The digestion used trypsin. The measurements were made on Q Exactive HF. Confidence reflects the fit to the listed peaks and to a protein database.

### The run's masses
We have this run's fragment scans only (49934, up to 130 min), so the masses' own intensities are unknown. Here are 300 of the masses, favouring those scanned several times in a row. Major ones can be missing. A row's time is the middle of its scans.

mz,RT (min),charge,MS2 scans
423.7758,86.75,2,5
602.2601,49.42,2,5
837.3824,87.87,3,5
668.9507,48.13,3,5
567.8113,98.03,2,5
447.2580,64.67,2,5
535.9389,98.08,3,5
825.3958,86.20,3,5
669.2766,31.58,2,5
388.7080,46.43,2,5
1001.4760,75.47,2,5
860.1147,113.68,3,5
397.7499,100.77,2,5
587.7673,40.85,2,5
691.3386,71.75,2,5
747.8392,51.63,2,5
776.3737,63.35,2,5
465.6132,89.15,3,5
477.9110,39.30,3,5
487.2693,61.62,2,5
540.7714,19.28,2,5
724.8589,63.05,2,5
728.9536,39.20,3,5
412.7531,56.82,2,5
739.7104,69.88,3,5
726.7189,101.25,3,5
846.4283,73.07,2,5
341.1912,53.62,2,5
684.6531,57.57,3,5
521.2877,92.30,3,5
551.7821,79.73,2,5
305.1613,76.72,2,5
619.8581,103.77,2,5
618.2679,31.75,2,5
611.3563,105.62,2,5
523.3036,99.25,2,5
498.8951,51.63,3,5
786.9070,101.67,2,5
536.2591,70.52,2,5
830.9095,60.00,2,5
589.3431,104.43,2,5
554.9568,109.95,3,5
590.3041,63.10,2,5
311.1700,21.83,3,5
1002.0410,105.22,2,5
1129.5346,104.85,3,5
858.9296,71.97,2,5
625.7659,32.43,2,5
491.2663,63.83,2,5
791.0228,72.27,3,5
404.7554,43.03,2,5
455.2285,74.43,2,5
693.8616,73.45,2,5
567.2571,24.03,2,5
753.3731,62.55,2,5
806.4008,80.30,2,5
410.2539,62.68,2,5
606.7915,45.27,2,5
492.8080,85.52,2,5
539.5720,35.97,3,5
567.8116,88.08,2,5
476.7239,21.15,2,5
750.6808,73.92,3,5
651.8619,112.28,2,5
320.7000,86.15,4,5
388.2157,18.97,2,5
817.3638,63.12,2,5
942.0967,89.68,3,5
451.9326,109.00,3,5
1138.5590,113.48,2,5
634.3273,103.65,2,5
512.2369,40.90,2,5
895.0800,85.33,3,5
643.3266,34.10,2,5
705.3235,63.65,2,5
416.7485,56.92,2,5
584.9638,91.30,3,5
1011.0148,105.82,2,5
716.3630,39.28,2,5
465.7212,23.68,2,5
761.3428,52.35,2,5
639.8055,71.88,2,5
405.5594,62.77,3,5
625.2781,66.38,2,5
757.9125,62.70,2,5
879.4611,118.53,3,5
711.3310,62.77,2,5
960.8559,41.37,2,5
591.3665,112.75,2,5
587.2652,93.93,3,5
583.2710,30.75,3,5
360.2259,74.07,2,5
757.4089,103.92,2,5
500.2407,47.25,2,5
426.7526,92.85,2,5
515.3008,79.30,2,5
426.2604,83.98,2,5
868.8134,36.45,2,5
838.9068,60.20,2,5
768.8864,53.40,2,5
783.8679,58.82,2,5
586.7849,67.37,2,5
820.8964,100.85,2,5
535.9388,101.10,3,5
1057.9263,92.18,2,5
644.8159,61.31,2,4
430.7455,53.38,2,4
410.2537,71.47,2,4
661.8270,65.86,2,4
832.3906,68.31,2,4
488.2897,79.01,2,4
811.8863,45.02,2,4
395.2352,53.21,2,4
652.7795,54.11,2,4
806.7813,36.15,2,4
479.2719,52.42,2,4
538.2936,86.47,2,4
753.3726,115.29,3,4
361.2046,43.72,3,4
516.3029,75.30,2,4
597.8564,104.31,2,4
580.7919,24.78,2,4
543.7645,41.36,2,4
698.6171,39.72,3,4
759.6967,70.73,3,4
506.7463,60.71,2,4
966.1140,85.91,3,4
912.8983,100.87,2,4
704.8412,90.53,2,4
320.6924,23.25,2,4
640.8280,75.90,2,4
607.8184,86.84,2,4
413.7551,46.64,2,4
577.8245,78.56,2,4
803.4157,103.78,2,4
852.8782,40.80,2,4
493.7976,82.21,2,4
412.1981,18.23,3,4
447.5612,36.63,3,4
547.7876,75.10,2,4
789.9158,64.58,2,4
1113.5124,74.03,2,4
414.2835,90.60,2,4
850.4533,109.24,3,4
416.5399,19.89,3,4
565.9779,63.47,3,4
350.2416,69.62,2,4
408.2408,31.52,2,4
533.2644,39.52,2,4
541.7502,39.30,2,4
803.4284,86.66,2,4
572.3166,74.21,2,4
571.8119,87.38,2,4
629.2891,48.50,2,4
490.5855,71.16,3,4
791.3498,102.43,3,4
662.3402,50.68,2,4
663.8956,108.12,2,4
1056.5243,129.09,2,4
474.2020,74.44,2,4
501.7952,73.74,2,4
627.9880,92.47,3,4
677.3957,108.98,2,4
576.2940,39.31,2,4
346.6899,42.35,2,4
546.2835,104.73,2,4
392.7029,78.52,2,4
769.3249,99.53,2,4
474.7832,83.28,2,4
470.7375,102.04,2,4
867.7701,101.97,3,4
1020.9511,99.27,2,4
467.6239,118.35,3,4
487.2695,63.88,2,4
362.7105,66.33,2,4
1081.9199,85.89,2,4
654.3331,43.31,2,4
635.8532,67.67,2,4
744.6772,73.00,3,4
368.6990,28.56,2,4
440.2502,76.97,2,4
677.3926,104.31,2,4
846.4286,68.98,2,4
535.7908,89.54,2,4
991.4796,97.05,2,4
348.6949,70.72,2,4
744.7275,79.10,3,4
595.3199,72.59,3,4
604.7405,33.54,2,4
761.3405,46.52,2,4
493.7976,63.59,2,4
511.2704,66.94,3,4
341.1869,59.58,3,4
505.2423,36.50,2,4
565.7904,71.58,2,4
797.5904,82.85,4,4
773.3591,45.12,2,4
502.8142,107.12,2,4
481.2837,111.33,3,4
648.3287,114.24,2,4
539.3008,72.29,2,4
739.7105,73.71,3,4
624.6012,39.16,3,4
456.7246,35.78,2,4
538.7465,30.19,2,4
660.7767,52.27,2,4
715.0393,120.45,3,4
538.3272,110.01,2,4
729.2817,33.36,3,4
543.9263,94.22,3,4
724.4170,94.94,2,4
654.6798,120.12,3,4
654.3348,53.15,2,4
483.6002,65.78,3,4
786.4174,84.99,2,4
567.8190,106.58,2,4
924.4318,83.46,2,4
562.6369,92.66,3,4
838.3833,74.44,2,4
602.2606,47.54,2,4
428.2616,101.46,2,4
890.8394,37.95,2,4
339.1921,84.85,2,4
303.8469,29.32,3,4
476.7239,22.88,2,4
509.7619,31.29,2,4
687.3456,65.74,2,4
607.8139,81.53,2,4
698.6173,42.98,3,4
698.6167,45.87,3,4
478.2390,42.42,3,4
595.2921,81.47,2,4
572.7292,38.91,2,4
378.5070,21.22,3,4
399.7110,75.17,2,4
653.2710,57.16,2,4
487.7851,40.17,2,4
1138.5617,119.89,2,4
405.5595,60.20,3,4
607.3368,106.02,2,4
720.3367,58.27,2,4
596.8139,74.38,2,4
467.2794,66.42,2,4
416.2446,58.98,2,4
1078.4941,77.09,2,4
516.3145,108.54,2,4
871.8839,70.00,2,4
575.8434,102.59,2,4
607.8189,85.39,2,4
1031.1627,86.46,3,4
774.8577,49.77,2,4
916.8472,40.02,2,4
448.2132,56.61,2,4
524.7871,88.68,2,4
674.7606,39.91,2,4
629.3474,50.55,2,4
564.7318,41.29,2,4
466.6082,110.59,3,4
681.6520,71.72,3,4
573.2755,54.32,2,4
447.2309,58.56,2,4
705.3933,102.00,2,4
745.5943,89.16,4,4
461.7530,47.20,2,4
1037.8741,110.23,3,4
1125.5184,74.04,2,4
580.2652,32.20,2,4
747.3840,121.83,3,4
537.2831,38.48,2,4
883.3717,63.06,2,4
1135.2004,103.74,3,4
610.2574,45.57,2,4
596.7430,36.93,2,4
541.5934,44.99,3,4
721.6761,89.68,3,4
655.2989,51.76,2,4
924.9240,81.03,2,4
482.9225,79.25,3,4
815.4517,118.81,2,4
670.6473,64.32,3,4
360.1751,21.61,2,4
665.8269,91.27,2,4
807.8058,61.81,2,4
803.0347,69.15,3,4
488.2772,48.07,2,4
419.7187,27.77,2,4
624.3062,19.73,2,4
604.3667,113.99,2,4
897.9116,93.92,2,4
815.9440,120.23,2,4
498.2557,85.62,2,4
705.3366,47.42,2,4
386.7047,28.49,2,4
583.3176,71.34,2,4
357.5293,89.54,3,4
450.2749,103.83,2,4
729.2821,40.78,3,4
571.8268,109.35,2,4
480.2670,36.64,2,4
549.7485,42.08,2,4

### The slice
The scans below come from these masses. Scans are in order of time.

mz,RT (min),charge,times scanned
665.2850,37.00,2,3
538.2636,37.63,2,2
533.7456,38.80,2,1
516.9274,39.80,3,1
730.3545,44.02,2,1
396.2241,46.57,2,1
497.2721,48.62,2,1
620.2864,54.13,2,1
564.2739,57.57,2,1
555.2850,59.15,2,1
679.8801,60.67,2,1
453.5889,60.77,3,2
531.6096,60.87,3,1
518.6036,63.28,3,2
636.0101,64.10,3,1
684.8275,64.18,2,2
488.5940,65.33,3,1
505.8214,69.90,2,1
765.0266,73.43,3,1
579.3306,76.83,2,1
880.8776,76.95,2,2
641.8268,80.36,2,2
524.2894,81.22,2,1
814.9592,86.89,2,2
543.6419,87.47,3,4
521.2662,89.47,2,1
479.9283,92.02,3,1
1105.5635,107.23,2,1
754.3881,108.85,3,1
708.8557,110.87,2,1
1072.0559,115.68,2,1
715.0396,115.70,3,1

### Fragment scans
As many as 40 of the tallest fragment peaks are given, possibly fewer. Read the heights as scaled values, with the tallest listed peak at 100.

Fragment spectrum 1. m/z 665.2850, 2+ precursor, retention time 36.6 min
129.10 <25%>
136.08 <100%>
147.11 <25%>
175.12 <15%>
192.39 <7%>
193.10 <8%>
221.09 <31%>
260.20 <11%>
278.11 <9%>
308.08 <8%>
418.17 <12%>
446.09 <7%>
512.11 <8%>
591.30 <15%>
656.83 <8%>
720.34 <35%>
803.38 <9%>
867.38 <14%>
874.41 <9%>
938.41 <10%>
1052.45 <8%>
Labelled peaks: y1 +K at 147.11, y2 +L at 260.20, y5 +SDE at 591.30, y6 +E at 720.34, y7 +M[Oxidation] at 867.38, y8 +A at 938.41, y9 +N at 1052.45, b2 +YG at 221.09, b3 +G at 278.11, y1-H2O at 129.10, y7-CH4SO at 803.38, y8-CH4SO at 874.41, a2 at 193.10, imm(Y) at 136.08
Top candidate: YGGNAM[Oxidation]ESDELK, very high

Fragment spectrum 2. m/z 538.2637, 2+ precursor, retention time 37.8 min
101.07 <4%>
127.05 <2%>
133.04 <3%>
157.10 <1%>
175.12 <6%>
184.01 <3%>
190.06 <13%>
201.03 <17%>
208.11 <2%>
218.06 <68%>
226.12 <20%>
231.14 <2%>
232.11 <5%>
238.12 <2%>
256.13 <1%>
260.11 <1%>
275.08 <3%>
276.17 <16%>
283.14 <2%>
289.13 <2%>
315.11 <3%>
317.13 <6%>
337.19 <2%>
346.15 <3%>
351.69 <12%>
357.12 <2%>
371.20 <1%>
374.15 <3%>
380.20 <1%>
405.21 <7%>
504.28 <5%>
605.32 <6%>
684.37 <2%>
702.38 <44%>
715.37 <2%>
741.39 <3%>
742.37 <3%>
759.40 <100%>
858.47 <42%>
Labelled peaks: y1 +R at 175.12, y2 +T at 276.17, y3 +E at 405.21, y4 +V at 504.28, y5 +T at 605.32, y6 +P at 702.38, y6 2+ at 351.69, y7 +G at 759.40, y7 2+ at 380.20, y8 +V at 858.47, b2 +GC[Carbamidomethyl] at 218.06, b3 +V at 317.13, b4 +G at 374.15, y6-H2O at 684.37, y7-H2O at 741.39, y7-NH3 at 742.37, y7-H2O 2+ at 371.20, a2 at 190.06, a3 at 289.13, a4 at 346.15, int(VG) at 157.10, int(C[Carbamidomethyl]V-CO) at 232.11, int(GPT-H2O) at 238.12, int(GPT) at 256.13, int(C[Carbamidomethyl]V) at 260.11, imm(C(cam)) at 133.04
Top candidate: GC[Carbamidomethyl]VGPTVETR, very high

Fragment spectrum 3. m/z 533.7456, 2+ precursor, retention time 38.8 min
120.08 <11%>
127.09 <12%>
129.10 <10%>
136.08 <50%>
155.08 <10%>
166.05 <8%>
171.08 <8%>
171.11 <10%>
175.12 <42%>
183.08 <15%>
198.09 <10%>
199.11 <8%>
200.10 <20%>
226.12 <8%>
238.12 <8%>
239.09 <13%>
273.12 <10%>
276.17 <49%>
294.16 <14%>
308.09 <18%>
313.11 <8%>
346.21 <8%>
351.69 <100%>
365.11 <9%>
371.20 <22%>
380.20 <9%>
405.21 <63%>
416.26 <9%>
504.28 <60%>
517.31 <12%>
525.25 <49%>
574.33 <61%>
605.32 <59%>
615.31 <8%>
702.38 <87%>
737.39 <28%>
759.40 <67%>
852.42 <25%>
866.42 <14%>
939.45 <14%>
Compared with scan 2, this peptide measures about 9.04 Da lighter. Shared peaks include scan 2's y2, y3, y4, y5, y6, y6 2+, y7 and y7 2+. Shifted by that mass: that scan's b3 to 308.09, b4 to 365.11.
Labelled peaks: y1 +R at 175.12, y2 +T at 276.17, y3 +E at 405.21, y4 +V at 504.28, y5 +T at 605.32, y6 +P at 702.38, y6 2+ at 351.69, y7 +G at 759.40, y7 2+ at 380.20, b3 +GC[Trioxidation]V at 308.09, b4 +G at 365.11, y5-H2O 2+ at 294.16, y7-H2O 2+ at 371.20, int(GP-CO) at 127.09, int(GP) at 155.08, int(PT-CO) at 171.11, int(PT) at 199.11
Top candidate: GC[Trioxidation]VGPTVETR, high

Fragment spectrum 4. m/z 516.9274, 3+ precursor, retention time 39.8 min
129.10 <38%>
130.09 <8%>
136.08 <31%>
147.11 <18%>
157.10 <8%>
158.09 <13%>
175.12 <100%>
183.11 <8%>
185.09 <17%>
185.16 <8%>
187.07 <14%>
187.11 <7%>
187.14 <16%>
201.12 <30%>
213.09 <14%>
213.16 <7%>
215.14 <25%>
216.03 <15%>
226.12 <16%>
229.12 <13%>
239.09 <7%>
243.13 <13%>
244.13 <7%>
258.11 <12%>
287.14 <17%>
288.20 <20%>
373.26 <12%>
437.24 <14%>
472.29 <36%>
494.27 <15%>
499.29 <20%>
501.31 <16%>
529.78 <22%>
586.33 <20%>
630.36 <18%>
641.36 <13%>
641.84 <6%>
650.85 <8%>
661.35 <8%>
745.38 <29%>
Labelled peaks: y1 +R at 175.12, y3 +VV at 373.26, y4 +Q at 501.31, y5 +E at 630.36, y6 +D at 745.38, y7 2+ +K at 437.24, y8 2+ +N at 494.27, y9 2+ +A at 529.78, y10 2+ +L at 586.33, y11 2+ +E at 650.85, y1-NH3 at 158.09, y11-H2O 2+ at 641.84, b2-CH4SO at 185.09
Top candidate: M[Oxidation]TELANKDEQVVR, very high

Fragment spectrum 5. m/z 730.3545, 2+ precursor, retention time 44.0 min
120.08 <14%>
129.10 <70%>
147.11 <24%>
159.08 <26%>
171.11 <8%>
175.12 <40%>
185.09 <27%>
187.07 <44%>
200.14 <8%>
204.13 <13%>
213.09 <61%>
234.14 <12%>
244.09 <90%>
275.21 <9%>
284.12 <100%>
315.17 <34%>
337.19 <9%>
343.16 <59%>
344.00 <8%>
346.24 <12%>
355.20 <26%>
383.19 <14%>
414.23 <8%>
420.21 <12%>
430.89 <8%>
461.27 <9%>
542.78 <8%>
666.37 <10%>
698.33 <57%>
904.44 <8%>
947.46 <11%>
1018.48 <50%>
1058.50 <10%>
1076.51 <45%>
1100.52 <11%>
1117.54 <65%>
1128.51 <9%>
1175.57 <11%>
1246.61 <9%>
Labelled peaks: y1 +K at 147.11, y2 +S at 234.14, y4 +GE at 420.21, y8 at 904.44, y9 +N at 1018.48, y10 +V at 1117.54, b2 +DA at 187.07, b3 +G at 244.09, b4 +V at 343.16, y1-H2O at 129.10, y10-NH3 at 1100.52, a2 at 159.08, a4 at 315.17
Top candidate: DAGVVNQENLGESK, very high

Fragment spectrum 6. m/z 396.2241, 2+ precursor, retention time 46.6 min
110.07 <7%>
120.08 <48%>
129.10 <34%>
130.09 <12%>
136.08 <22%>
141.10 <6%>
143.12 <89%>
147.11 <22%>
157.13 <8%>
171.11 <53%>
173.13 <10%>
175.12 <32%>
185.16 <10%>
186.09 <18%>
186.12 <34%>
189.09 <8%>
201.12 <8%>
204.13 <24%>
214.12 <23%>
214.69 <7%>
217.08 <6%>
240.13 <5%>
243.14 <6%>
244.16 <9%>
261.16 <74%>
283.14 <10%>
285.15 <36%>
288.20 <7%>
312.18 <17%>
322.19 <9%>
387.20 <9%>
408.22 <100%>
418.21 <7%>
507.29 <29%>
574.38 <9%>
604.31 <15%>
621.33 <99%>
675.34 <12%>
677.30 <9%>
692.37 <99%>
Labelled peaks: y1 +K at 147.11, y2 +G at 204.13, y3 +G at 261.16, y4 +F at 408.22, y5 +V at 507.29, y6 +N at 621.33, y7 +A at 692.37, b2 +VA at 171.11, b3 +N at 285.15, y1-H2O at 129.10, y1-NH3 at 130.09, y2-H2O at 186.12, y3-H2O at 243.14, y6-NH3 at 604.31, y7-NH3 at 675.34, a2 at 143.12, int(AN) at 186.09, int(NV) at 214.12, int(NVFG) at 418.21, imm(F) at 120.08
Top candidate: VANVFGGK, very high

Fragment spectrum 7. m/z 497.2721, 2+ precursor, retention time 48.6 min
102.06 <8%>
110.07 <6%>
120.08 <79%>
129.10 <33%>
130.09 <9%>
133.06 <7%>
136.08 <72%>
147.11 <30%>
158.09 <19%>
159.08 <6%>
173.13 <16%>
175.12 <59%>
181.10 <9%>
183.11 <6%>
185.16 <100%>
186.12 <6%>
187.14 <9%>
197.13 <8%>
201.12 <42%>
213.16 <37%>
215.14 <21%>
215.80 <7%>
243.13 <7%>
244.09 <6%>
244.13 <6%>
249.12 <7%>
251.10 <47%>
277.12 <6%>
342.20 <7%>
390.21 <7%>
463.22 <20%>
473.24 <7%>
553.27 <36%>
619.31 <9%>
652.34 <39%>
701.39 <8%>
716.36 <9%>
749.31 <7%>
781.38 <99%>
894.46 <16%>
Labelled peaks: y1 +R at 175.12, y3 +QS at 390.21, y4 +Y at 553.27, y5 +V at 652.34, y6 +E at 781.38, y7 +L at 894.46, b2 +VL at 213.16, b3 +E at 342.20, y1-NH3 at 158.09, a2 at 185.16, int(LE-CO) at 215.14, int(LE) at 243.13, imm(E) at 102.06, imm(Y) at 136.08
Top candidate: VLEVYQSR, very high

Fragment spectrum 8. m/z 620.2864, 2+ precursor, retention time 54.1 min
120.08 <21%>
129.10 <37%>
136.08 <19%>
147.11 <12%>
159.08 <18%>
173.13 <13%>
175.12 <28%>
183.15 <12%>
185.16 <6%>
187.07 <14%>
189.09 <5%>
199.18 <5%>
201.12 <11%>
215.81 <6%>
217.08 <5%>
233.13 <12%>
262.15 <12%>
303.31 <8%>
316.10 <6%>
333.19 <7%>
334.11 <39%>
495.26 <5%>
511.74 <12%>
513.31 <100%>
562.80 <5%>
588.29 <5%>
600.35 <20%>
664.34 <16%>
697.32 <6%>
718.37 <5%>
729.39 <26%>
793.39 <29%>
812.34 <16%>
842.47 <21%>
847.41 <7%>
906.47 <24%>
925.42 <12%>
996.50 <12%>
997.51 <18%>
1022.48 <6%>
Labelled peaks: y1 +R at 175.12, y2 +S at 262.15, y3 +A at 333.19, y6 +AM[Oxidation]I at 664.34, y7 +E at 793.39, y8 +I at 906.47, b2 +DA at 187.07, b3 +M[Oxidation] at 334.11, y6-CH4SO at 600.35, y7-CH4SO at 729.39, y8-CH4SO at 842.47, b3-H2O at 316.10, a2 at 159.08, precursor-CH4SO 2+ at 588.29
Top candidate: DAM[Oxidation]IEAM[Oxidation]IASR, very high

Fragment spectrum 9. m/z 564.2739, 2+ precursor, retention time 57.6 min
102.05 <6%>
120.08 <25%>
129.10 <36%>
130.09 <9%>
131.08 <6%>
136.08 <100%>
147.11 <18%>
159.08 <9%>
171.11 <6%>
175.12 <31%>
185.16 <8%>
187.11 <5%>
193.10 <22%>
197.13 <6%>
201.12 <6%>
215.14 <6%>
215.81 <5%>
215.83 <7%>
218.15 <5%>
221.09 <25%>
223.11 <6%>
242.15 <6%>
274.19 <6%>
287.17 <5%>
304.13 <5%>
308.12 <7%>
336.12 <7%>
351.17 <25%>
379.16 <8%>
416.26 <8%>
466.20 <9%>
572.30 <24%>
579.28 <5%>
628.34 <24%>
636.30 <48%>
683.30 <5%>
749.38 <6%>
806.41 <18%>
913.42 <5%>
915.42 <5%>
Labelled peaks: y1 +K at 147.11, y3 +M[Oxidation]G at 351.17, y4 +N[Deamidated] at 466.20, y5 +L at 579.28, y6 +G at 636.30, y7 +I at 749.38, y8 +G at 806.41, b2 +AS at 159.08, b4 +YG at 379.16, y1-H2O at 129.10, y1-NH3 at 130.09, y2-NH3 at 187.11, y3-CH4SO at 287.17, y6-CH4SO at 572.30, b3-H2O at 304.13, a2 at 131.08, int(GI) at 171.11, int(YG-CO) at 193.10, int(YG) at 221.09, int(SYG) at 308.12, imm(Y) at 136.08
Top candidate: ASYGIGLN[Deamidated]M[Oxidation]GK, very high

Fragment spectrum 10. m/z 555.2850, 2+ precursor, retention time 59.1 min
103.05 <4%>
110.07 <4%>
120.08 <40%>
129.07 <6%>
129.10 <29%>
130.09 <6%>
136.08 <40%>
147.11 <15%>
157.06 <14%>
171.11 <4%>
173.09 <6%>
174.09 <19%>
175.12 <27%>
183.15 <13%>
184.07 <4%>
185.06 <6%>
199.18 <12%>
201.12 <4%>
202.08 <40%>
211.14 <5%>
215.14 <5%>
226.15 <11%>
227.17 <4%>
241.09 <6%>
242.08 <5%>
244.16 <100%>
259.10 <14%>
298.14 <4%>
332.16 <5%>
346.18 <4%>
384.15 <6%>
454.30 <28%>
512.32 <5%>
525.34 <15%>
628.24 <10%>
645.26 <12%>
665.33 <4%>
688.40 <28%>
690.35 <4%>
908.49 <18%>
Labelled peaks: y1 +K at 147.11, y2 +P at 244.16, y4 +PI at 454.30, y5 +A at 525.34, y6 +Y at 688.40, y8 +GY at 908.49, b2 +NS at 202.08, b3 +G at 259.10, y1-H2O at 129.10, y1-NH3 at 130.09, y2-H2O at 226.15, b2-H2O at 184.07, b2-NH3 at 185.06, b3-H2O at 241.09, b3-NH3 at 242.08, a2 at 174.09, int(PI-CO) at 183.15, int(PI) at 211.14, int(YAP) at 332.16, int(GYY) at 384.15, imm(Y) at 136.08
Top candidate: NSGYYAPIPK, very high

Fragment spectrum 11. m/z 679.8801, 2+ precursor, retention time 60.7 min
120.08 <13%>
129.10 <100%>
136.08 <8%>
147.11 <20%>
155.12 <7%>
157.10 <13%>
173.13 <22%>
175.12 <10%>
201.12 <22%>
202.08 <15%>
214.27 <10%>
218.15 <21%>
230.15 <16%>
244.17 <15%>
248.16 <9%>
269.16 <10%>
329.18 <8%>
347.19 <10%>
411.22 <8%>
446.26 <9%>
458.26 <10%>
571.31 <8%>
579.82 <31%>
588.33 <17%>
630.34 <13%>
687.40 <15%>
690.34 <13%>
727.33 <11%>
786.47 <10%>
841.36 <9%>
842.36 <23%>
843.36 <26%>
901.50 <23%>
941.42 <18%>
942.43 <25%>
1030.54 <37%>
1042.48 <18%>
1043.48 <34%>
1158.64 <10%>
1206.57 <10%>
Labelled peaks: y1 +K at 147.11, y2 +A at 218.15, y3 +E at 347.19, y4 +V at 446.26, y6 +AA at 588.33, y7 +V at 687.40, y8 +V at 786.47, y9 +D at 901.50, y10 +E at 1030.54, y11 +K at 1158.64, y11 2+ at 579.82, y12 2+ +T at 630.34, b2 +VT at 201.12, b4 +KE at 458.26, b11 2+ at 571.31, y1-H2O at 129.10, y3-H2O at 329.18, a2 at 173.13, int(TK) at 230.15
Top candidate: VTKEDVVAAVEAK, very high

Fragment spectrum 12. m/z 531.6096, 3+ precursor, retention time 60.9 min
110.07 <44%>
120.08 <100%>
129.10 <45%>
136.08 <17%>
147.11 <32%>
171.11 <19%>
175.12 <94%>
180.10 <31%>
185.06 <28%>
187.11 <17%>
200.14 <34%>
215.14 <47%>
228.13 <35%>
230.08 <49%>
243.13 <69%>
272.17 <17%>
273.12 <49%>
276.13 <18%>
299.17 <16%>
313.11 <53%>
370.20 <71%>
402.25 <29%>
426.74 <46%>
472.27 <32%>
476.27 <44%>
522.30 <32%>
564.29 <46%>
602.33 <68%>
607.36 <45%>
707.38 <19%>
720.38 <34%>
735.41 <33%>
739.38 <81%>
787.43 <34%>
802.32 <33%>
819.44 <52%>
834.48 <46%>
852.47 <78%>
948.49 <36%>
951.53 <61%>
Labelled peaks: y1 +R at 175.12, y4 +GVA at 402.25, y6 +AE at 602.33, y7 +H at 739.38, y7 2+ at 370.20, y8 +L at 852.47, y8 2+ at 426.74, y9 +V at 951.53, y9 2+ at 476.27, b2 +ND at 230.08, int(GVA) at 228.13, int(GQL) at 299.17, imm(H) at 110.07
Top candidate: NDNGQLVLHAEGVAR, very high

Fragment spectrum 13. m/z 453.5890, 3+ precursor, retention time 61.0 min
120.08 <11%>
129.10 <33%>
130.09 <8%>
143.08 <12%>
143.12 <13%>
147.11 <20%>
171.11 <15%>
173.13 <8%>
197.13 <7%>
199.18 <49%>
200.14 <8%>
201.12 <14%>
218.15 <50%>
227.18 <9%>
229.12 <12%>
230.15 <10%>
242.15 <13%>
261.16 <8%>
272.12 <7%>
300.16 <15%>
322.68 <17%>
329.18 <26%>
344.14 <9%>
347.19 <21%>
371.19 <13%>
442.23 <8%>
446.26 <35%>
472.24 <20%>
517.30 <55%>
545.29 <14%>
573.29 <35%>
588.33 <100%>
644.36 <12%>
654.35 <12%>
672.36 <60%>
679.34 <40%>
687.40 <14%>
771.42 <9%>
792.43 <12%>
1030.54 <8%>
Same neutral mass as scan 11, at another charge and at about the same time. Shared peaks include that scan's b2, y1, y2, y3, y4, y6, y7 and y10.
Labelled peaks: y1 +K at 147.11, y2 +A at 218.15, y3 +E at 347.19, y4 +V at 446.26, y5 +A at 517.30, y6 +A at 588.33, y7 +V at 687.40, y10 +EDV at 1030.54, b2 +VT at 201.12, b5 +KED at 573.29, b6 +V at 672.36, b7 +V at 771.42, y1-H2O at 129.10, y1-NH3 at 130.09, y2-H2O at 200.14, y3-H2O at 329.18, b6-H2O at 654.35, a2 at 173.13, a5 at 545.29, a6 at 644.36, int(AA) at 143.08, int(VA-CO) at 143.12, int(VA) at 171.11, int(VE) at 229.12, int(TK) at 230.15, int(VAA) at 242.15, int(AVE) at 300.16, int(EDV) at 344.14, int(AAVE) at 371.19, int(KEDV) at 472.24
Top candidate: VTKEDVVAAVEAK, very high

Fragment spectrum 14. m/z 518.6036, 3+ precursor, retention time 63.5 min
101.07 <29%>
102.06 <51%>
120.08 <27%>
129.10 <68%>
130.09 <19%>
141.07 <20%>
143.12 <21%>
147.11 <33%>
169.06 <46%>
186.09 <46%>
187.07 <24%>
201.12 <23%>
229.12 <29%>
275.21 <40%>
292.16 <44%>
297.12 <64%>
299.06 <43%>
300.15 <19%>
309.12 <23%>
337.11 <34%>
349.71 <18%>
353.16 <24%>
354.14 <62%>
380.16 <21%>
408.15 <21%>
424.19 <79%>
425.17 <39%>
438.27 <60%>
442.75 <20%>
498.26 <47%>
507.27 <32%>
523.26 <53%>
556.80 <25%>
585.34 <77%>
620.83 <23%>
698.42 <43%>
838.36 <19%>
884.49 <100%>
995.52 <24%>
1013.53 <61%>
Labelled peaks: y1 +K at 147.11, y2 +K at 275.21, y3 +Y at 438.27, y4 +F at 585.34, y5 +L at 698.42, y5 2+ at 349.71, y7 +GE at 884.49, y7 2+ at 442.75, y8 +E at 1013.53, y8 2+ at 507.27, y9 2+ +V at 556.80, y11 2+ +GA at 620.83, b2 +QG at 186.09, y1-H2O at 129.10, y1-NH3 at 130.09, y8-H2O at 995.52, y8-H2O 2+ at 498.26, b2-NH3 at 169.06, b3-NH3 at 297.12, b4-H2O at 353.16, b4-NH3 at 354.14, b5-H2O at 424.19, b5-NH3 at 425.17, b6-H2O at 523.26, b9-H2O at 838.36, a1 at 101.07, int(EG) at 187.07, int(VE-CO) at 201.12, int(VE) at 229.12, int(YK) at 292.16, int(AVE) at 300.15, imm(E) at 102.06, imm(F) at 120.08
Top candidate: QGQGAVEGELFYKK, very high

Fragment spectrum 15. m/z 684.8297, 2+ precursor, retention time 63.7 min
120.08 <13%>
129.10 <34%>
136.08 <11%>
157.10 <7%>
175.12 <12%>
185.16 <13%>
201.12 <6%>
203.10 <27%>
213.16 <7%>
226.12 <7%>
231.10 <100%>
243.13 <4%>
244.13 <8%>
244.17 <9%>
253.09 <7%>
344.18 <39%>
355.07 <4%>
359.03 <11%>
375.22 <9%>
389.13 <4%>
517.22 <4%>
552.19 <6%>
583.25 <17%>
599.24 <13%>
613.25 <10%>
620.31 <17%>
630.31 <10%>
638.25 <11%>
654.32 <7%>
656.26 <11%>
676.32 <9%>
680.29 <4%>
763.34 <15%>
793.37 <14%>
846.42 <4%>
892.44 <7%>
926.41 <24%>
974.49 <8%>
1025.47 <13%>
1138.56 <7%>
Labelled peaks: y3 +KLD at 375.22, y6 +ADD at 676.32, y7 +S at 763.34, y8 +Y at 926.41, y9 +V at 1025.47, y10 +I at 1138.56, b2 +TE at 231.10, b3 +I at 344.18, a2 at 203.10, int(IV-CO) at 185.16, int(IV) at 213.16, int(EI) at 243.13, int(DK) at 244.13, int(SADD) at 389.13, imm(Y) at 136.08
Top candidate: TEIVYSADDKLD, very high

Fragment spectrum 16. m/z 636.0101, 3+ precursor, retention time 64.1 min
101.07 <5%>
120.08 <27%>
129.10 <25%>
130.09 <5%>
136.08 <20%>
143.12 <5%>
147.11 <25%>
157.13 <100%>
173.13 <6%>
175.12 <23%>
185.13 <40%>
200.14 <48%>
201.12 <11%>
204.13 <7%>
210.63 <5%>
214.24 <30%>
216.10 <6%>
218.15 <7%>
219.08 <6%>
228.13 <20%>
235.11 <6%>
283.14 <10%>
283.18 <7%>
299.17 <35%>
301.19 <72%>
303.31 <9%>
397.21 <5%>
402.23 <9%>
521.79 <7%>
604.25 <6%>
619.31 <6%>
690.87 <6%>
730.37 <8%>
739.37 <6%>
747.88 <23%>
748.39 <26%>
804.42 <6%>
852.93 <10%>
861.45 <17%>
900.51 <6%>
Labelled peaks: y1 +K at 147.11, y2 +G at 204.13, y3 +P at 301.19, y4 +T at 402.23, y9 at 900.51, y14 2+ at 690.87, y15 2+ +N at 747.88, y16 2+ +I at 804.42, y17 2+ +N at 861.45, b2 +AI at 185.13, b3 +N at 299.17, y1-H2O at 129.10, y1-NH3 at 130.09, y3-H2O at 283.18, y15-NH3 2+ at 739.37, y17-NH3 2+ at 852.93, a2 at 157.13, int(IN-CO) at 200.14, int(NT) at 216.10, int(IN) at 228.13, imm(Q) at 101.07, y15 2+ isotope at 748.39
Top candidate: AININTAGNHGVLTQTPGK, very high

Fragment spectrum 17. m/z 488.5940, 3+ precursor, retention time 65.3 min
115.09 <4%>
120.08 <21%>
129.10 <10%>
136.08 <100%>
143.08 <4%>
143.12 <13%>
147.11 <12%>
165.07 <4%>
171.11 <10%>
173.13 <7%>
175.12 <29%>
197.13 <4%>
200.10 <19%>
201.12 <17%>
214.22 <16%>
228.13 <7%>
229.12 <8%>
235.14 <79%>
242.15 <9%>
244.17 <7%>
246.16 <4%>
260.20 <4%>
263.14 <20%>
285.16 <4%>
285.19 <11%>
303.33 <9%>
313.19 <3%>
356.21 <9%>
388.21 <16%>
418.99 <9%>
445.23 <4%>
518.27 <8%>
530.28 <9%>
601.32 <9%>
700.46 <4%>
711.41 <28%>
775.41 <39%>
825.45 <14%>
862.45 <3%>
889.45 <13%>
Labelled peaks: y1 +R at 175.12, y6 at 775.41, y6 2+ at 388.21, y7 +N at 889.45, y7 2+ at 445.23, y9 2+ +GL at 530.28, y11 2+ +AA at 601.32, b2 +YV at 263.14, y6-CH4SO at 711.41, y6-CH4SO 2+ at 356.21, y7-CH4SO at 825.45, a2 at 235.14, int(AA-CO) at 115.09, int(AA) at 143.08, int(VA-CO) at 143.12, int(VA) at 171.11, int(AAG) at 200.10, int(DL-CO) at 201.12, int(LN) at 228.13, int(DL) at 229.12, int(VAA) at 242.15, int(GLN) at 285.16, int(AAGL) at 313.19, imm(Y) at 136.08
Top candidate: YVAAGLNPM[Oxidation]DLKR, high

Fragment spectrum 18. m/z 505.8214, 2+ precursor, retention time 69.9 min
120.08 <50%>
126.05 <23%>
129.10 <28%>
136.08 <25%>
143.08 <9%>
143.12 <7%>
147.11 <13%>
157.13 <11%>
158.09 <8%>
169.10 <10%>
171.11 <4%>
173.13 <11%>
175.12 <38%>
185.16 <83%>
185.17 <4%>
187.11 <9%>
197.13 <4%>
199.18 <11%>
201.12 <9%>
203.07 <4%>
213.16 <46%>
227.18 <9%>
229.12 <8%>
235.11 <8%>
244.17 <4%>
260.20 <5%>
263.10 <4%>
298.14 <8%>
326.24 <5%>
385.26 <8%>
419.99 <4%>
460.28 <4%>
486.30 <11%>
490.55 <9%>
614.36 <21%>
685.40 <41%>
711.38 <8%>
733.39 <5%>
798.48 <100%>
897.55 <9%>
Labelled peaks: y1 +R at 175.12, y3 +PI at 385.26, y4 +T at 486.30, y5 +Q at 614.36, y6 +A at 685.40, y7 +L at 798.48, y8 +V at 897.55, b2 +IV at 213.16, b3 +L at 326.24, y1-NH3 at 158.09, a2 at 185.16
Top candidate: IVLAQTPIR, very high

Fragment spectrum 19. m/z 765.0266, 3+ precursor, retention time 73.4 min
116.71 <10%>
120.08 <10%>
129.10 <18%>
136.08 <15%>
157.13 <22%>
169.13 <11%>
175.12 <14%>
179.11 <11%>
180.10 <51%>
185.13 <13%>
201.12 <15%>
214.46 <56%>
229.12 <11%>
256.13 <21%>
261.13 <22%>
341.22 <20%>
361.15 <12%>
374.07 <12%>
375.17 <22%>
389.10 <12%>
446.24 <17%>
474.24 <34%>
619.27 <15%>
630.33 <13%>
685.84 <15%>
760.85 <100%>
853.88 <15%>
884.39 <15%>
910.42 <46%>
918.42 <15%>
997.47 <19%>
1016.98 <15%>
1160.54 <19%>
Labelled peaks: y1 +R at 175.12, y5 at 619.27, y8 +GEI at 918.42, y13 2+ at 760.85, y15 2+ +GE at 853.88, y16 2+ +L at 910.42, y18 2+ +NV at 1016.98, b2 +IM[Oxidation] at 261.13, b3 +N at 375.17, b4 +V at 474.24, a4 at 446.24, int(M[Oxidation]NV) at 361.15
Top candidate: IM[Oxidation]NVLGEPVDM[Dioxidation]KGEIGEEER, low

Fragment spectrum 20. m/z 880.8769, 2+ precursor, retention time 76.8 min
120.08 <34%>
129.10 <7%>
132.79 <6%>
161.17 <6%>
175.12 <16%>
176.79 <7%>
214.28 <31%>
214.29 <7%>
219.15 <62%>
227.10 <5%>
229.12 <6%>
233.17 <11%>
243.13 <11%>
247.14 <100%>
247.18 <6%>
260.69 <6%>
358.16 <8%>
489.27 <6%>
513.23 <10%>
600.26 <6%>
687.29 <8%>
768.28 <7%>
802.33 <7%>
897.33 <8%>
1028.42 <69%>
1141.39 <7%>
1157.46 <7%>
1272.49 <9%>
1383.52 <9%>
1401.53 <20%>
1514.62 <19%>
Labelled peaks: y4 at 513.23, y5 +S at 600.26, y6 +S at 687.29, y7 +D at 802.33, y9 +PE at 1028.42, y10 +E at 1157.46, y11 +D at 1272.49, y12 +E at 1401.53, y13 +I at 1514.62, b2 +VF at 247.14, b4 +IE at 489.27, y2-H2O at 243.13, y3-H2O at 358.16, y12-H2O at 1383.52, a2 at 219.15, int(EP) at 227.10, imm(F) at 120.08
Top candidate: VFIEDEPEDSSHDEL, very high

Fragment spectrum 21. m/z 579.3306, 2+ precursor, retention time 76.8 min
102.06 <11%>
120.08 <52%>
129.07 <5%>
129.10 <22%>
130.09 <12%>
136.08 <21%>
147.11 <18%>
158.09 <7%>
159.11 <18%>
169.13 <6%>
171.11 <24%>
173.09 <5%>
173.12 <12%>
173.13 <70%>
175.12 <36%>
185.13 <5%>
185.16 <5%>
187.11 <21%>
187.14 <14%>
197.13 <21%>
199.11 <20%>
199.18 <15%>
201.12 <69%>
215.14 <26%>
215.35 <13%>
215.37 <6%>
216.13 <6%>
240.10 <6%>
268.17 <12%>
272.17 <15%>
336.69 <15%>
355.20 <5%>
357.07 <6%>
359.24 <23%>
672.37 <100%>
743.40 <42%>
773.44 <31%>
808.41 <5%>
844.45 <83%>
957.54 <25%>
Labelled peaks: y1 +R at 175.12, y3 +IA at 359.24, y6 +PTD at 672.37, y6 2+ at 336.69, y7 +A at 743.40, y8 +T at 844.45, y9 +I at 957.54, b2 +SL at 201.12, y1-NH3 at 158.09, a2 at 173.13, int(PT-CO) at 171.11, int(TA) at 173.09, int(IA) at 185.13, int(IT-CO) at 187.14, int(IT-H2O) at 197.13, int(PT) at 199.11, int(IT) at 215.14
Top candidate: SLITAPTDIAR, very high

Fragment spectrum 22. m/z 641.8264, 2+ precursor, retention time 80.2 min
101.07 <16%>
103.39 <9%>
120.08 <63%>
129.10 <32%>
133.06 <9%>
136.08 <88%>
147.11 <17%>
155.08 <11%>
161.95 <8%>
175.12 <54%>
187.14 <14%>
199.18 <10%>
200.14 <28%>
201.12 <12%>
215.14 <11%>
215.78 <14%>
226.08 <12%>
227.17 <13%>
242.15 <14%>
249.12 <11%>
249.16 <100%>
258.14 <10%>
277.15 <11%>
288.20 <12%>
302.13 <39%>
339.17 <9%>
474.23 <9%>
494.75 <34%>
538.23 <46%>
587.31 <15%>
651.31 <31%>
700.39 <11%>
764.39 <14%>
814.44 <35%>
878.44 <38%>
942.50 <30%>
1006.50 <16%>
Labelled peaks: y1 +R at 175.12, y4 +DM[Oxidation]T at 538.23, y5 +L at 651.31, y6 +L at 764.39, y7 +N at 878.44, y8 +Q at 1006.50, b2 +YI at 277.15, y4-CH4SO at 474.23, y5-CH4SO at 587.31, y6-CH4SO at 700.39, y7-CH4SO at 814.44, y8-CH4SO at 942.50, y8-H2O 2+ at 494.75, a2 at 249.16, int(LL-CO) at 199.18, int(LL) at 227.17, int(IQ) at 242.15, imm(Q) at 101.07, imm(Y) at 136.08
Top candidate: YIQNLLDM[Oxidation]TR, very high

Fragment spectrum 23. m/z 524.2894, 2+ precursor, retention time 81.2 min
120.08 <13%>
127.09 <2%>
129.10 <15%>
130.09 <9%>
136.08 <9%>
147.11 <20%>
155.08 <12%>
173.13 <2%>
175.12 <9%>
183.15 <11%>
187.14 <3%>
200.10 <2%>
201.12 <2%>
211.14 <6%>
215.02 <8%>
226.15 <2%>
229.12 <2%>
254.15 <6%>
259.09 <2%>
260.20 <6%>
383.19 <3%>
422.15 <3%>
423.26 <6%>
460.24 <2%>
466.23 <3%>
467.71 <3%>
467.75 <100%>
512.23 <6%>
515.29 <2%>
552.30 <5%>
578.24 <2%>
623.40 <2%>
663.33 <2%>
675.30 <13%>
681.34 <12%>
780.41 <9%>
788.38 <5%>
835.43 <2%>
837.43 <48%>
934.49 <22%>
Labelled peaks: y1 +K at 147.11, y2 +I at 260.20, y3 +Y at 423.26, y4 +E at 552.30, y5 +E at 681.34, y6 +V at 780.41, y7 +G at 837.43, y8 +P at 934.49, y8 2+ at 467.75, b2 +LP at 211.14, b7 at 788.38, y1-H2O at 129.10, y1-NH3 at 130.09, y5-H2O at 663.33, a2 at 183.15, int(PG-CO) at 127.09, int(PG) at 155.08, int(VE-CO) at 201.12, int(VE) at 229.12, int(PGV) at 254.15, int(EE) at 259.09, int(PGVE) at 383.19, int(EEY) at 422.15, int(PGVEE) at 512.23, int(PGVEEY) at 675.30, imm(Y) at 136.08
Top candidate: LPGVEEYIK, very high

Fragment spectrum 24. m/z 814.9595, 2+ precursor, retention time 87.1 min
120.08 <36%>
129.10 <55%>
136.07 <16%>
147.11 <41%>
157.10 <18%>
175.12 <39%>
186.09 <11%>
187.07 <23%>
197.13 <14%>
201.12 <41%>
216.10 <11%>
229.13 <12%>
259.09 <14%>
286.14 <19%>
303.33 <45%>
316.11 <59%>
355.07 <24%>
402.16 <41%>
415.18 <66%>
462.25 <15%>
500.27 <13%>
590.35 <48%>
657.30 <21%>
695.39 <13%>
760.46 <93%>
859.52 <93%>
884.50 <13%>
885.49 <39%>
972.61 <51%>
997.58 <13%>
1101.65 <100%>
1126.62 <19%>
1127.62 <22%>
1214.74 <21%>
Labelled peaks: y1 +K at 147.11, y4 +DTV at 462.25, y5 +K at 590.35, y7 +GI at 760.46, y8 +V at 859.52, y9 +I at 972.61, y10 +E at 1101.65, y11 +I at 1214.74, b2 +VG at 157.10, b3 +E at 286.14, b4 +E at 415.18, b6 +IE at 657.30, a2 at 129.10, int(GE) at 187.07, int(TV) at 201.12, int(EE) at 259.09, int(GEE) at 316.11
Top candidate: VGEEIEIVGIKDTVK, very high

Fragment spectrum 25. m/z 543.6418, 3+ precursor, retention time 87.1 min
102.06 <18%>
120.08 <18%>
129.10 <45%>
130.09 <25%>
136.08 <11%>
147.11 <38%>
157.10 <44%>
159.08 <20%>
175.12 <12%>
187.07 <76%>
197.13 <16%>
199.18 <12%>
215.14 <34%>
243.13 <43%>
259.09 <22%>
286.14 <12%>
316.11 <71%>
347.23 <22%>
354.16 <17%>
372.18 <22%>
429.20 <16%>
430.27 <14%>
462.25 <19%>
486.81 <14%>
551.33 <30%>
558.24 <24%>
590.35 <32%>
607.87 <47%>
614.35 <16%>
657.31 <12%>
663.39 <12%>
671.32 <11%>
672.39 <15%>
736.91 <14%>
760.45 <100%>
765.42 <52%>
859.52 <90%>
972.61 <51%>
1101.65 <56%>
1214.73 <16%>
Same neutral mass as scan 24, at another charge and at about the same time. Shared peaks include scan 24's y1, y4, y5, y7, y8, y9, y10 and y11.
Labelled peaks: y1 +K at 147.11, y3 +TV at 347.23, y4 +D at 462.25, y5 +K at 590.35, y7 +GI at 760.45, y8 +V at 859.52, y8 2+ at 430.27, y9 +I at 972.61, y9 2+ at 486.81, y10 +E at 1101.65, y10 2+ at 551.33, y11 +I at 1214.73, y11 2+ at 607.87, y12 2+ +E at 672.39, y13 2+ +E at 736.91, y14 2+ +G at 765.42, b2 +VG at 157.10, b3 +E at 286.14, b6 +EIE at 657.31, y1-NH3 at 130.09, y12-H2O 2+ at 663.39, a2 at 129.10, int(GE-CO) at 159.08, int(GE) at 187.07, int(EI-CO) at 215.14, int(EI) at 243.13, int(EE) at 259.09, int(GEE) at 316.11, int(EEI-H2O) at 354.16, int(EEI) at 372.18, int(GEEI) at 429.20, imm(E) at 102.06
Top candidate: VGEEIEIVGIKDTVK, very high

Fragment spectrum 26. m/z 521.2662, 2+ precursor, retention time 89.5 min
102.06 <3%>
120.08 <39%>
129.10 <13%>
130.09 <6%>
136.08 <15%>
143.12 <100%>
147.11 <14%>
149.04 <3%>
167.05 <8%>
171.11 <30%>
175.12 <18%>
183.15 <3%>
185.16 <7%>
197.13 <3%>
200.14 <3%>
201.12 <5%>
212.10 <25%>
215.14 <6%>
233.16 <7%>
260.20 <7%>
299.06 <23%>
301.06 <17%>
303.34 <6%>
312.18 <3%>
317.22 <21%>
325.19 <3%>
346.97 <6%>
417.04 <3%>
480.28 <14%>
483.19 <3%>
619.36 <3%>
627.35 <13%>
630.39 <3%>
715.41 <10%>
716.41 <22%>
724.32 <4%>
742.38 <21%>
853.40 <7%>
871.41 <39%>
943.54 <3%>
Labelled peaks: y1 +K at 147.11, y2 +L at 260.20, y3 +G at 317.22, y4 +Y at 480.28, y5 +F at 627.35, y6 +D at 742.38, y7 +E at 871.41, b2 +GL at 171.11, y1-H2O at 129.10, y1-NH3 at 130.09, y7-H2O at 853.40, a2 at 143.12, int(DFYG) at 483.19, imm(E) at 102.06, imm(F) at 120.08, imm(Y) at 136.08
Top candidate: GLEDFYGLK, very high

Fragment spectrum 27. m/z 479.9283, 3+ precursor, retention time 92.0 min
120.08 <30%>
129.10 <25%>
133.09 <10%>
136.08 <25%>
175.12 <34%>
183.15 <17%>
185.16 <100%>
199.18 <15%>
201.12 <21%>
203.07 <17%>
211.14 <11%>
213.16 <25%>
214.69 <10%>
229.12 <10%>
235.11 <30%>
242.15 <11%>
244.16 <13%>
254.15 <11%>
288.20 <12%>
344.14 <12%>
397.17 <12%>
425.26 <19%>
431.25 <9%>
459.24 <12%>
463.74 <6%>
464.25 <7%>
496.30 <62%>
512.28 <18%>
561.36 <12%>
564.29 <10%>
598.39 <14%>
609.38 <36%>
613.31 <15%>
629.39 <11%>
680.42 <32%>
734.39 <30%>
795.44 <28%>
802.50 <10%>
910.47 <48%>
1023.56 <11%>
Labelled peaks: y1 +R at 175.12, y2 +I at 288.20, y3 +H at 425.26, y4 +A at 496.30, y5 +I at 609.38, y6 +A at 680.42, y7 +D at 795.44, y8 +D at 910.47, y9 +L at 1023.56, y9 2+ at 512.28, y11 2+ +SD at 613.31, b2 +IV at 213.16, a2 at 185.16, int(DL-CO) at 201.12, int(SD) at 203.07, int(DL) at 229.12, int(DLD) at 344.14
Top candidate: IVSDLDDAIAHIR, very high

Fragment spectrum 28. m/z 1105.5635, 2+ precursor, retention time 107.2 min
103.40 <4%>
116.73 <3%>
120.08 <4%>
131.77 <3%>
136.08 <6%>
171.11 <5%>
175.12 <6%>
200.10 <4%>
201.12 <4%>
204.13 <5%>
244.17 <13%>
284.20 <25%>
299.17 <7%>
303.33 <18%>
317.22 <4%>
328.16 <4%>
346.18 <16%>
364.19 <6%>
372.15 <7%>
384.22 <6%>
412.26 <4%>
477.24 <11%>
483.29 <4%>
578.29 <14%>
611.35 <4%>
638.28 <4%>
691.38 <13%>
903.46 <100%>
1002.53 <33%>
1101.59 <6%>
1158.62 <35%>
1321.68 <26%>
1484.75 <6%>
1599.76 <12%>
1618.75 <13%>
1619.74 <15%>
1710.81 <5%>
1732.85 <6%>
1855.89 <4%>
Labelled peaks: y2 +GK at 204.13, y3 +L at 317.22, y4 +C[Carbamidomethyl] at 477.24, y5 +T at 578.29, y6 +L at 691.38, y8 +PD at 903.46, y9 +V at 1002.53, y10 +V at 1101.59, y11 +G at 1158.62, y12 +Y at 1321.68, y13 +Y at 1484.75, y14 +D at 1599.76, y17 +GAQ at 1855.89, b2 +VA at 171.11, b3 +L at 284.20, b5 +AG at 412.26, b6 +A at 483.29, b7 +Q at 611.35, y15-NH3 at 1710.81, int(AQ) at 200.10, int(AGAQ) at 328.16, int(GAQD) at 372.15, imm(Y) at 136.08
Top candidate: VALAGAQDYYGVVPDLTC[Carbamidomethyl]LGK, very high

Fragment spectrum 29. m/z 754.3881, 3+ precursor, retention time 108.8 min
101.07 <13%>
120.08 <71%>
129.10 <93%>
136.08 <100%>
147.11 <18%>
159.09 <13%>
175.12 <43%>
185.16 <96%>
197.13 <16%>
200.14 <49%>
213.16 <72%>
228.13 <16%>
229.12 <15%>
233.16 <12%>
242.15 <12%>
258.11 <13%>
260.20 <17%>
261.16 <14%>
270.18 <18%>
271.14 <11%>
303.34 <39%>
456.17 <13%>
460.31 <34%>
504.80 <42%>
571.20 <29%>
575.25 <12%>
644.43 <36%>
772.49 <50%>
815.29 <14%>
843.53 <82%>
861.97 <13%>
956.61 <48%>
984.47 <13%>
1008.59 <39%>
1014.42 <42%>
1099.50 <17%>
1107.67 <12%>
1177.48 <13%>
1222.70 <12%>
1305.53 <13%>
Labelled peaks: y1 +K at 147.11, y2 +L at 260.20, y4 +SL at 460.31, y6 +AL at 644.43, y7 +Q at 772.49, y8 +A at 843.53, y9 +L at 956.61, b2 +AK at 200.14, b5 2+ +PM[Oxidation]P at 271.14, b9 at 1014.42, b10 +Y at 1177.48, b11 +Q at 1305.53, y1-H2O at 129.10, int(PQDD) at 456.17, int(PQDDD) at 571.20, imm(Q) at 101.07, imm(Y) at 136.08
Top candidate: AKPM[Oxidation]PQDDDYQLAQALSLLK, very high

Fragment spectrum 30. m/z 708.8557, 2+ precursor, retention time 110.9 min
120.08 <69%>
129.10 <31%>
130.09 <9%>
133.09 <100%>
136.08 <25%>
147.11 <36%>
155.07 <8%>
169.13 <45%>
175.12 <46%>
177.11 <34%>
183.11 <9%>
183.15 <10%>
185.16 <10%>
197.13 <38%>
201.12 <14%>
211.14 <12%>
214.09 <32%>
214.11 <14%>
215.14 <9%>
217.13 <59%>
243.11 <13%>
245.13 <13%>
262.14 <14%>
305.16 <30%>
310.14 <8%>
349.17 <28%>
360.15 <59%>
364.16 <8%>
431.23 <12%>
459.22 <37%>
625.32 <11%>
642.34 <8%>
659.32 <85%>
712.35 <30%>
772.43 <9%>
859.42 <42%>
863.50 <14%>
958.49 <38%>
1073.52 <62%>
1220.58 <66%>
Labelled peaks: y1 +K at 147.11, y2 +D at 262.14, y3 +S at 349.17, y5 +YI at 625.32, y6 +S at 712.35, y7 +F at 859.42, y8 +V at 958.49, y9 +D at 1073.52, y10 +F at 1220.58, y11 2+ +P at 659.32, b2 +VP at 197.13, b4 +FD at 459.22, y1-H2O at 129.10, y1-NH3 at 130.09, a2 at 169.13, a4 at 431.23, int(IS-H2O) at 183.11, int(IS) at 201.12, int(PF-CO) at 217.13, int(PF) at 245.13, int(PFD) at 360.15, imm(F) at 120.08, imm(Y) at 136.08
Top candidate: VPFDVFSYISDK, very high

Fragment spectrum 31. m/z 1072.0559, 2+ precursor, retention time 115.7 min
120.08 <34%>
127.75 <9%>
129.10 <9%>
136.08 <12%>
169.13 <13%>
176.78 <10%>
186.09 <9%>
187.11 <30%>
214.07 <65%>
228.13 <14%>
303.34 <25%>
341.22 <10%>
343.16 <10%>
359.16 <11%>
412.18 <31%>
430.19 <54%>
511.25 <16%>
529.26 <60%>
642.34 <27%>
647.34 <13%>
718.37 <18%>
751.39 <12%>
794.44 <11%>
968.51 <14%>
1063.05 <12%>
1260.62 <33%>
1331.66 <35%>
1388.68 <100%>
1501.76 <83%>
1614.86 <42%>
Labelled peaks: y6 at 647.34, y7 +A at 718.37, y9 +HI at 968.51, y11 +YE at 1260.62, y12 +A at 1331.66, y13 +G at 1388.68, y14 +L at 1501.76, y14 2+ at 751.39, y15 +I at 1614.86, b4 at 359.16, b5 +A at 430.19, b6 +V at 529.26, b7 +I at 642.34, y1-H2O at 129.10, b5-H2O at 412.18, b6-H2O at 511.25, b9-H2O at 794.44, precursor-H2O 2+ at 1063.05, int(SV) at 187.11, int(VGA) at 228.13, int(GAVI) at 341.22, imm(Y) at 136.08
Top candidate: DSVGAVILGAYEHIAEGNTVK, very high

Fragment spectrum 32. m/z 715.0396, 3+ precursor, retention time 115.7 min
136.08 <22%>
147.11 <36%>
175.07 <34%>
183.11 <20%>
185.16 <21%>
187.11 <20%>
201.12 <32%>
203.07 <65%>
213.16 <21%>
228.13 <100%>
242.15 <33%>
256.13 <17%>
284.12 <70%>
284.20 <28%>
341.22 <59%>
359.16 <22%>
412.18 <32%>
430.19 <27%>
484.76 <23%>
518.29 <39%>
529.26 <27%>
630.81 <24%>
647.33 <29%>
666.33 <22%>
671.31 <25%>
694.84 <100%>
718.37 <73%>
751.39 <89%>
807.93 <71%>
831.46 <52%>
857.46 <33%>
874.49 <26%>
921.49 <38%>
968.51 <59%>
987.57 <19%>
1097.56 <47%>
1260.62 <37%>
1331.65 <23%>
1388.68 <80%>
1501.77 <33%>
The same neutral mass as scan 31, in a different charge state and at about the same time. The peaks in common include scan 31's y6, y7, y9, y11, y12, y13, y14 and y14 2+.
Labelled peaks: y1 +K at 147.11, y5 at 518.29, y6 +E at 647.33, y7 +A at 718.37, y8 +I at 831.46, y9 +H at 968.51, y9 2+ at 484.76, y10 +E at 1097.56, y11 +Y at 1260.62, y11 2+ at 630.81, y12 +A at 1331.65, y12 2+ at 666.33, y13 +G at 1388.68, y13 2+ at 694.84, y14 +L at 1501.77, y14 2+ at 751.39, y15 2+ +I at 807.93, y16 2+ +V at 857.46, y18 2+ +GA at 921.49, b2 +DS at 203.07, b4 +VG at 359.16, b5 +A at 430.19, b6 +V at 529.26, b3-H2O at 284.12, b5-H2O at 412.18, a2 at 175.07, int(TV-H2O) at 183.11, int(VI-CO) at 185.16, int(SV) at 187.11, int(TV) at 201.12, int(VI) at 213.16, int(VGA) at 228.13, int(LGA) at 242.15, int(AVI) at 284.20, int(GAVI) at 341.22, imm(Y) at 136.08
Top candidate: DSVGAVILGAYEHIAEGNTVK, very high

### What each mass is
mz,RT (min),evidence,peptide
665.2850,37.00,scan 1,YGGNAM[Oxidation]ESDELK
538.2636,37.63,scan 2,GC[Carbamidomethyl]VGPTVETR
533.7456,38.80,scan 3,GC[Trioxidation]VGPTVETR
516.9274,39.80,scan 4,M[Oxidation]TELANKDEQVVR
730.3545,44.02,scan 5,DAGVVNQENLGESK
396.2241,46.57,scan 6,VANVFGGK
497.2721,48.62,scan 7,VLEVYQSR
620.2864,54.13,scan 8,DAM[Oxidation]IEAM[Oxidation]IASR
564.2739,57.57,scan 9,ASYGIGLN[Deamidated]M[Oxidation]GK
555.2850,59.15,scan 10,NSGYYAPIPK
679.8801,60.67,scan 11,VTKEDVVAAVEAK
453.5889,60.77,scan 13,VTKEDVVAAVEAK
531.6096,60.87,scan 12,NDNGQLVLHAEGVAR
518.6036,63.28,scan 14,QGQGAVEGELFYKK
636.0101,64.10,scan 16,AININTAGNHGVLTQTPGK
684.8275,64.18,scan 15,TEIVYSADDKLD
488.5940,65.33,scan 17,YVAAGLNPM[Oxidation]DLKR
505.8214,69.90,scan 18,IVLAQTPIR
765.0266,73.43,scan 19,IM[Oxidation]NVLGEPVDM[Dioxidation]KGEIGEEER (only a guess)
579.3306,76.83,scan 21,SLITAPTDIAR
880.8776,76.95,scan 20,VFIEDEPEDSSHDEL
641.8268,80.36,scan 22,YIQNLLDM[Oxidation]TR
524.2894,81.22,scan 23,LPGVEEYIK
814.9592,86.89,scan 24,VGEEIEIVGIKDTVK
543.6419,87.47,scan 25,VGEEIEIVGIKDTVK
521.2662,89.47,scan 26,GLEDFYGLK
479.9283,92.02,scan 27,IVSDLDDAIAHIR
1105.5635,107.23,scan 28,VALAGAQDYYGVVPDLTC[Carbamidomethyl]LGK
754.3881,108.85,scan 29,AKPM[Oxidation]PQDDDYQLAQALSLLK
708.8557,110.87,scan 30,VPFDVFSYISDK
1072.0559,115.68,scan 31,DSVGAVILGAYEHIAEGNTVK
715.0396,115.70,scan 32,DSVGAVILGAYEHIAEGNTVK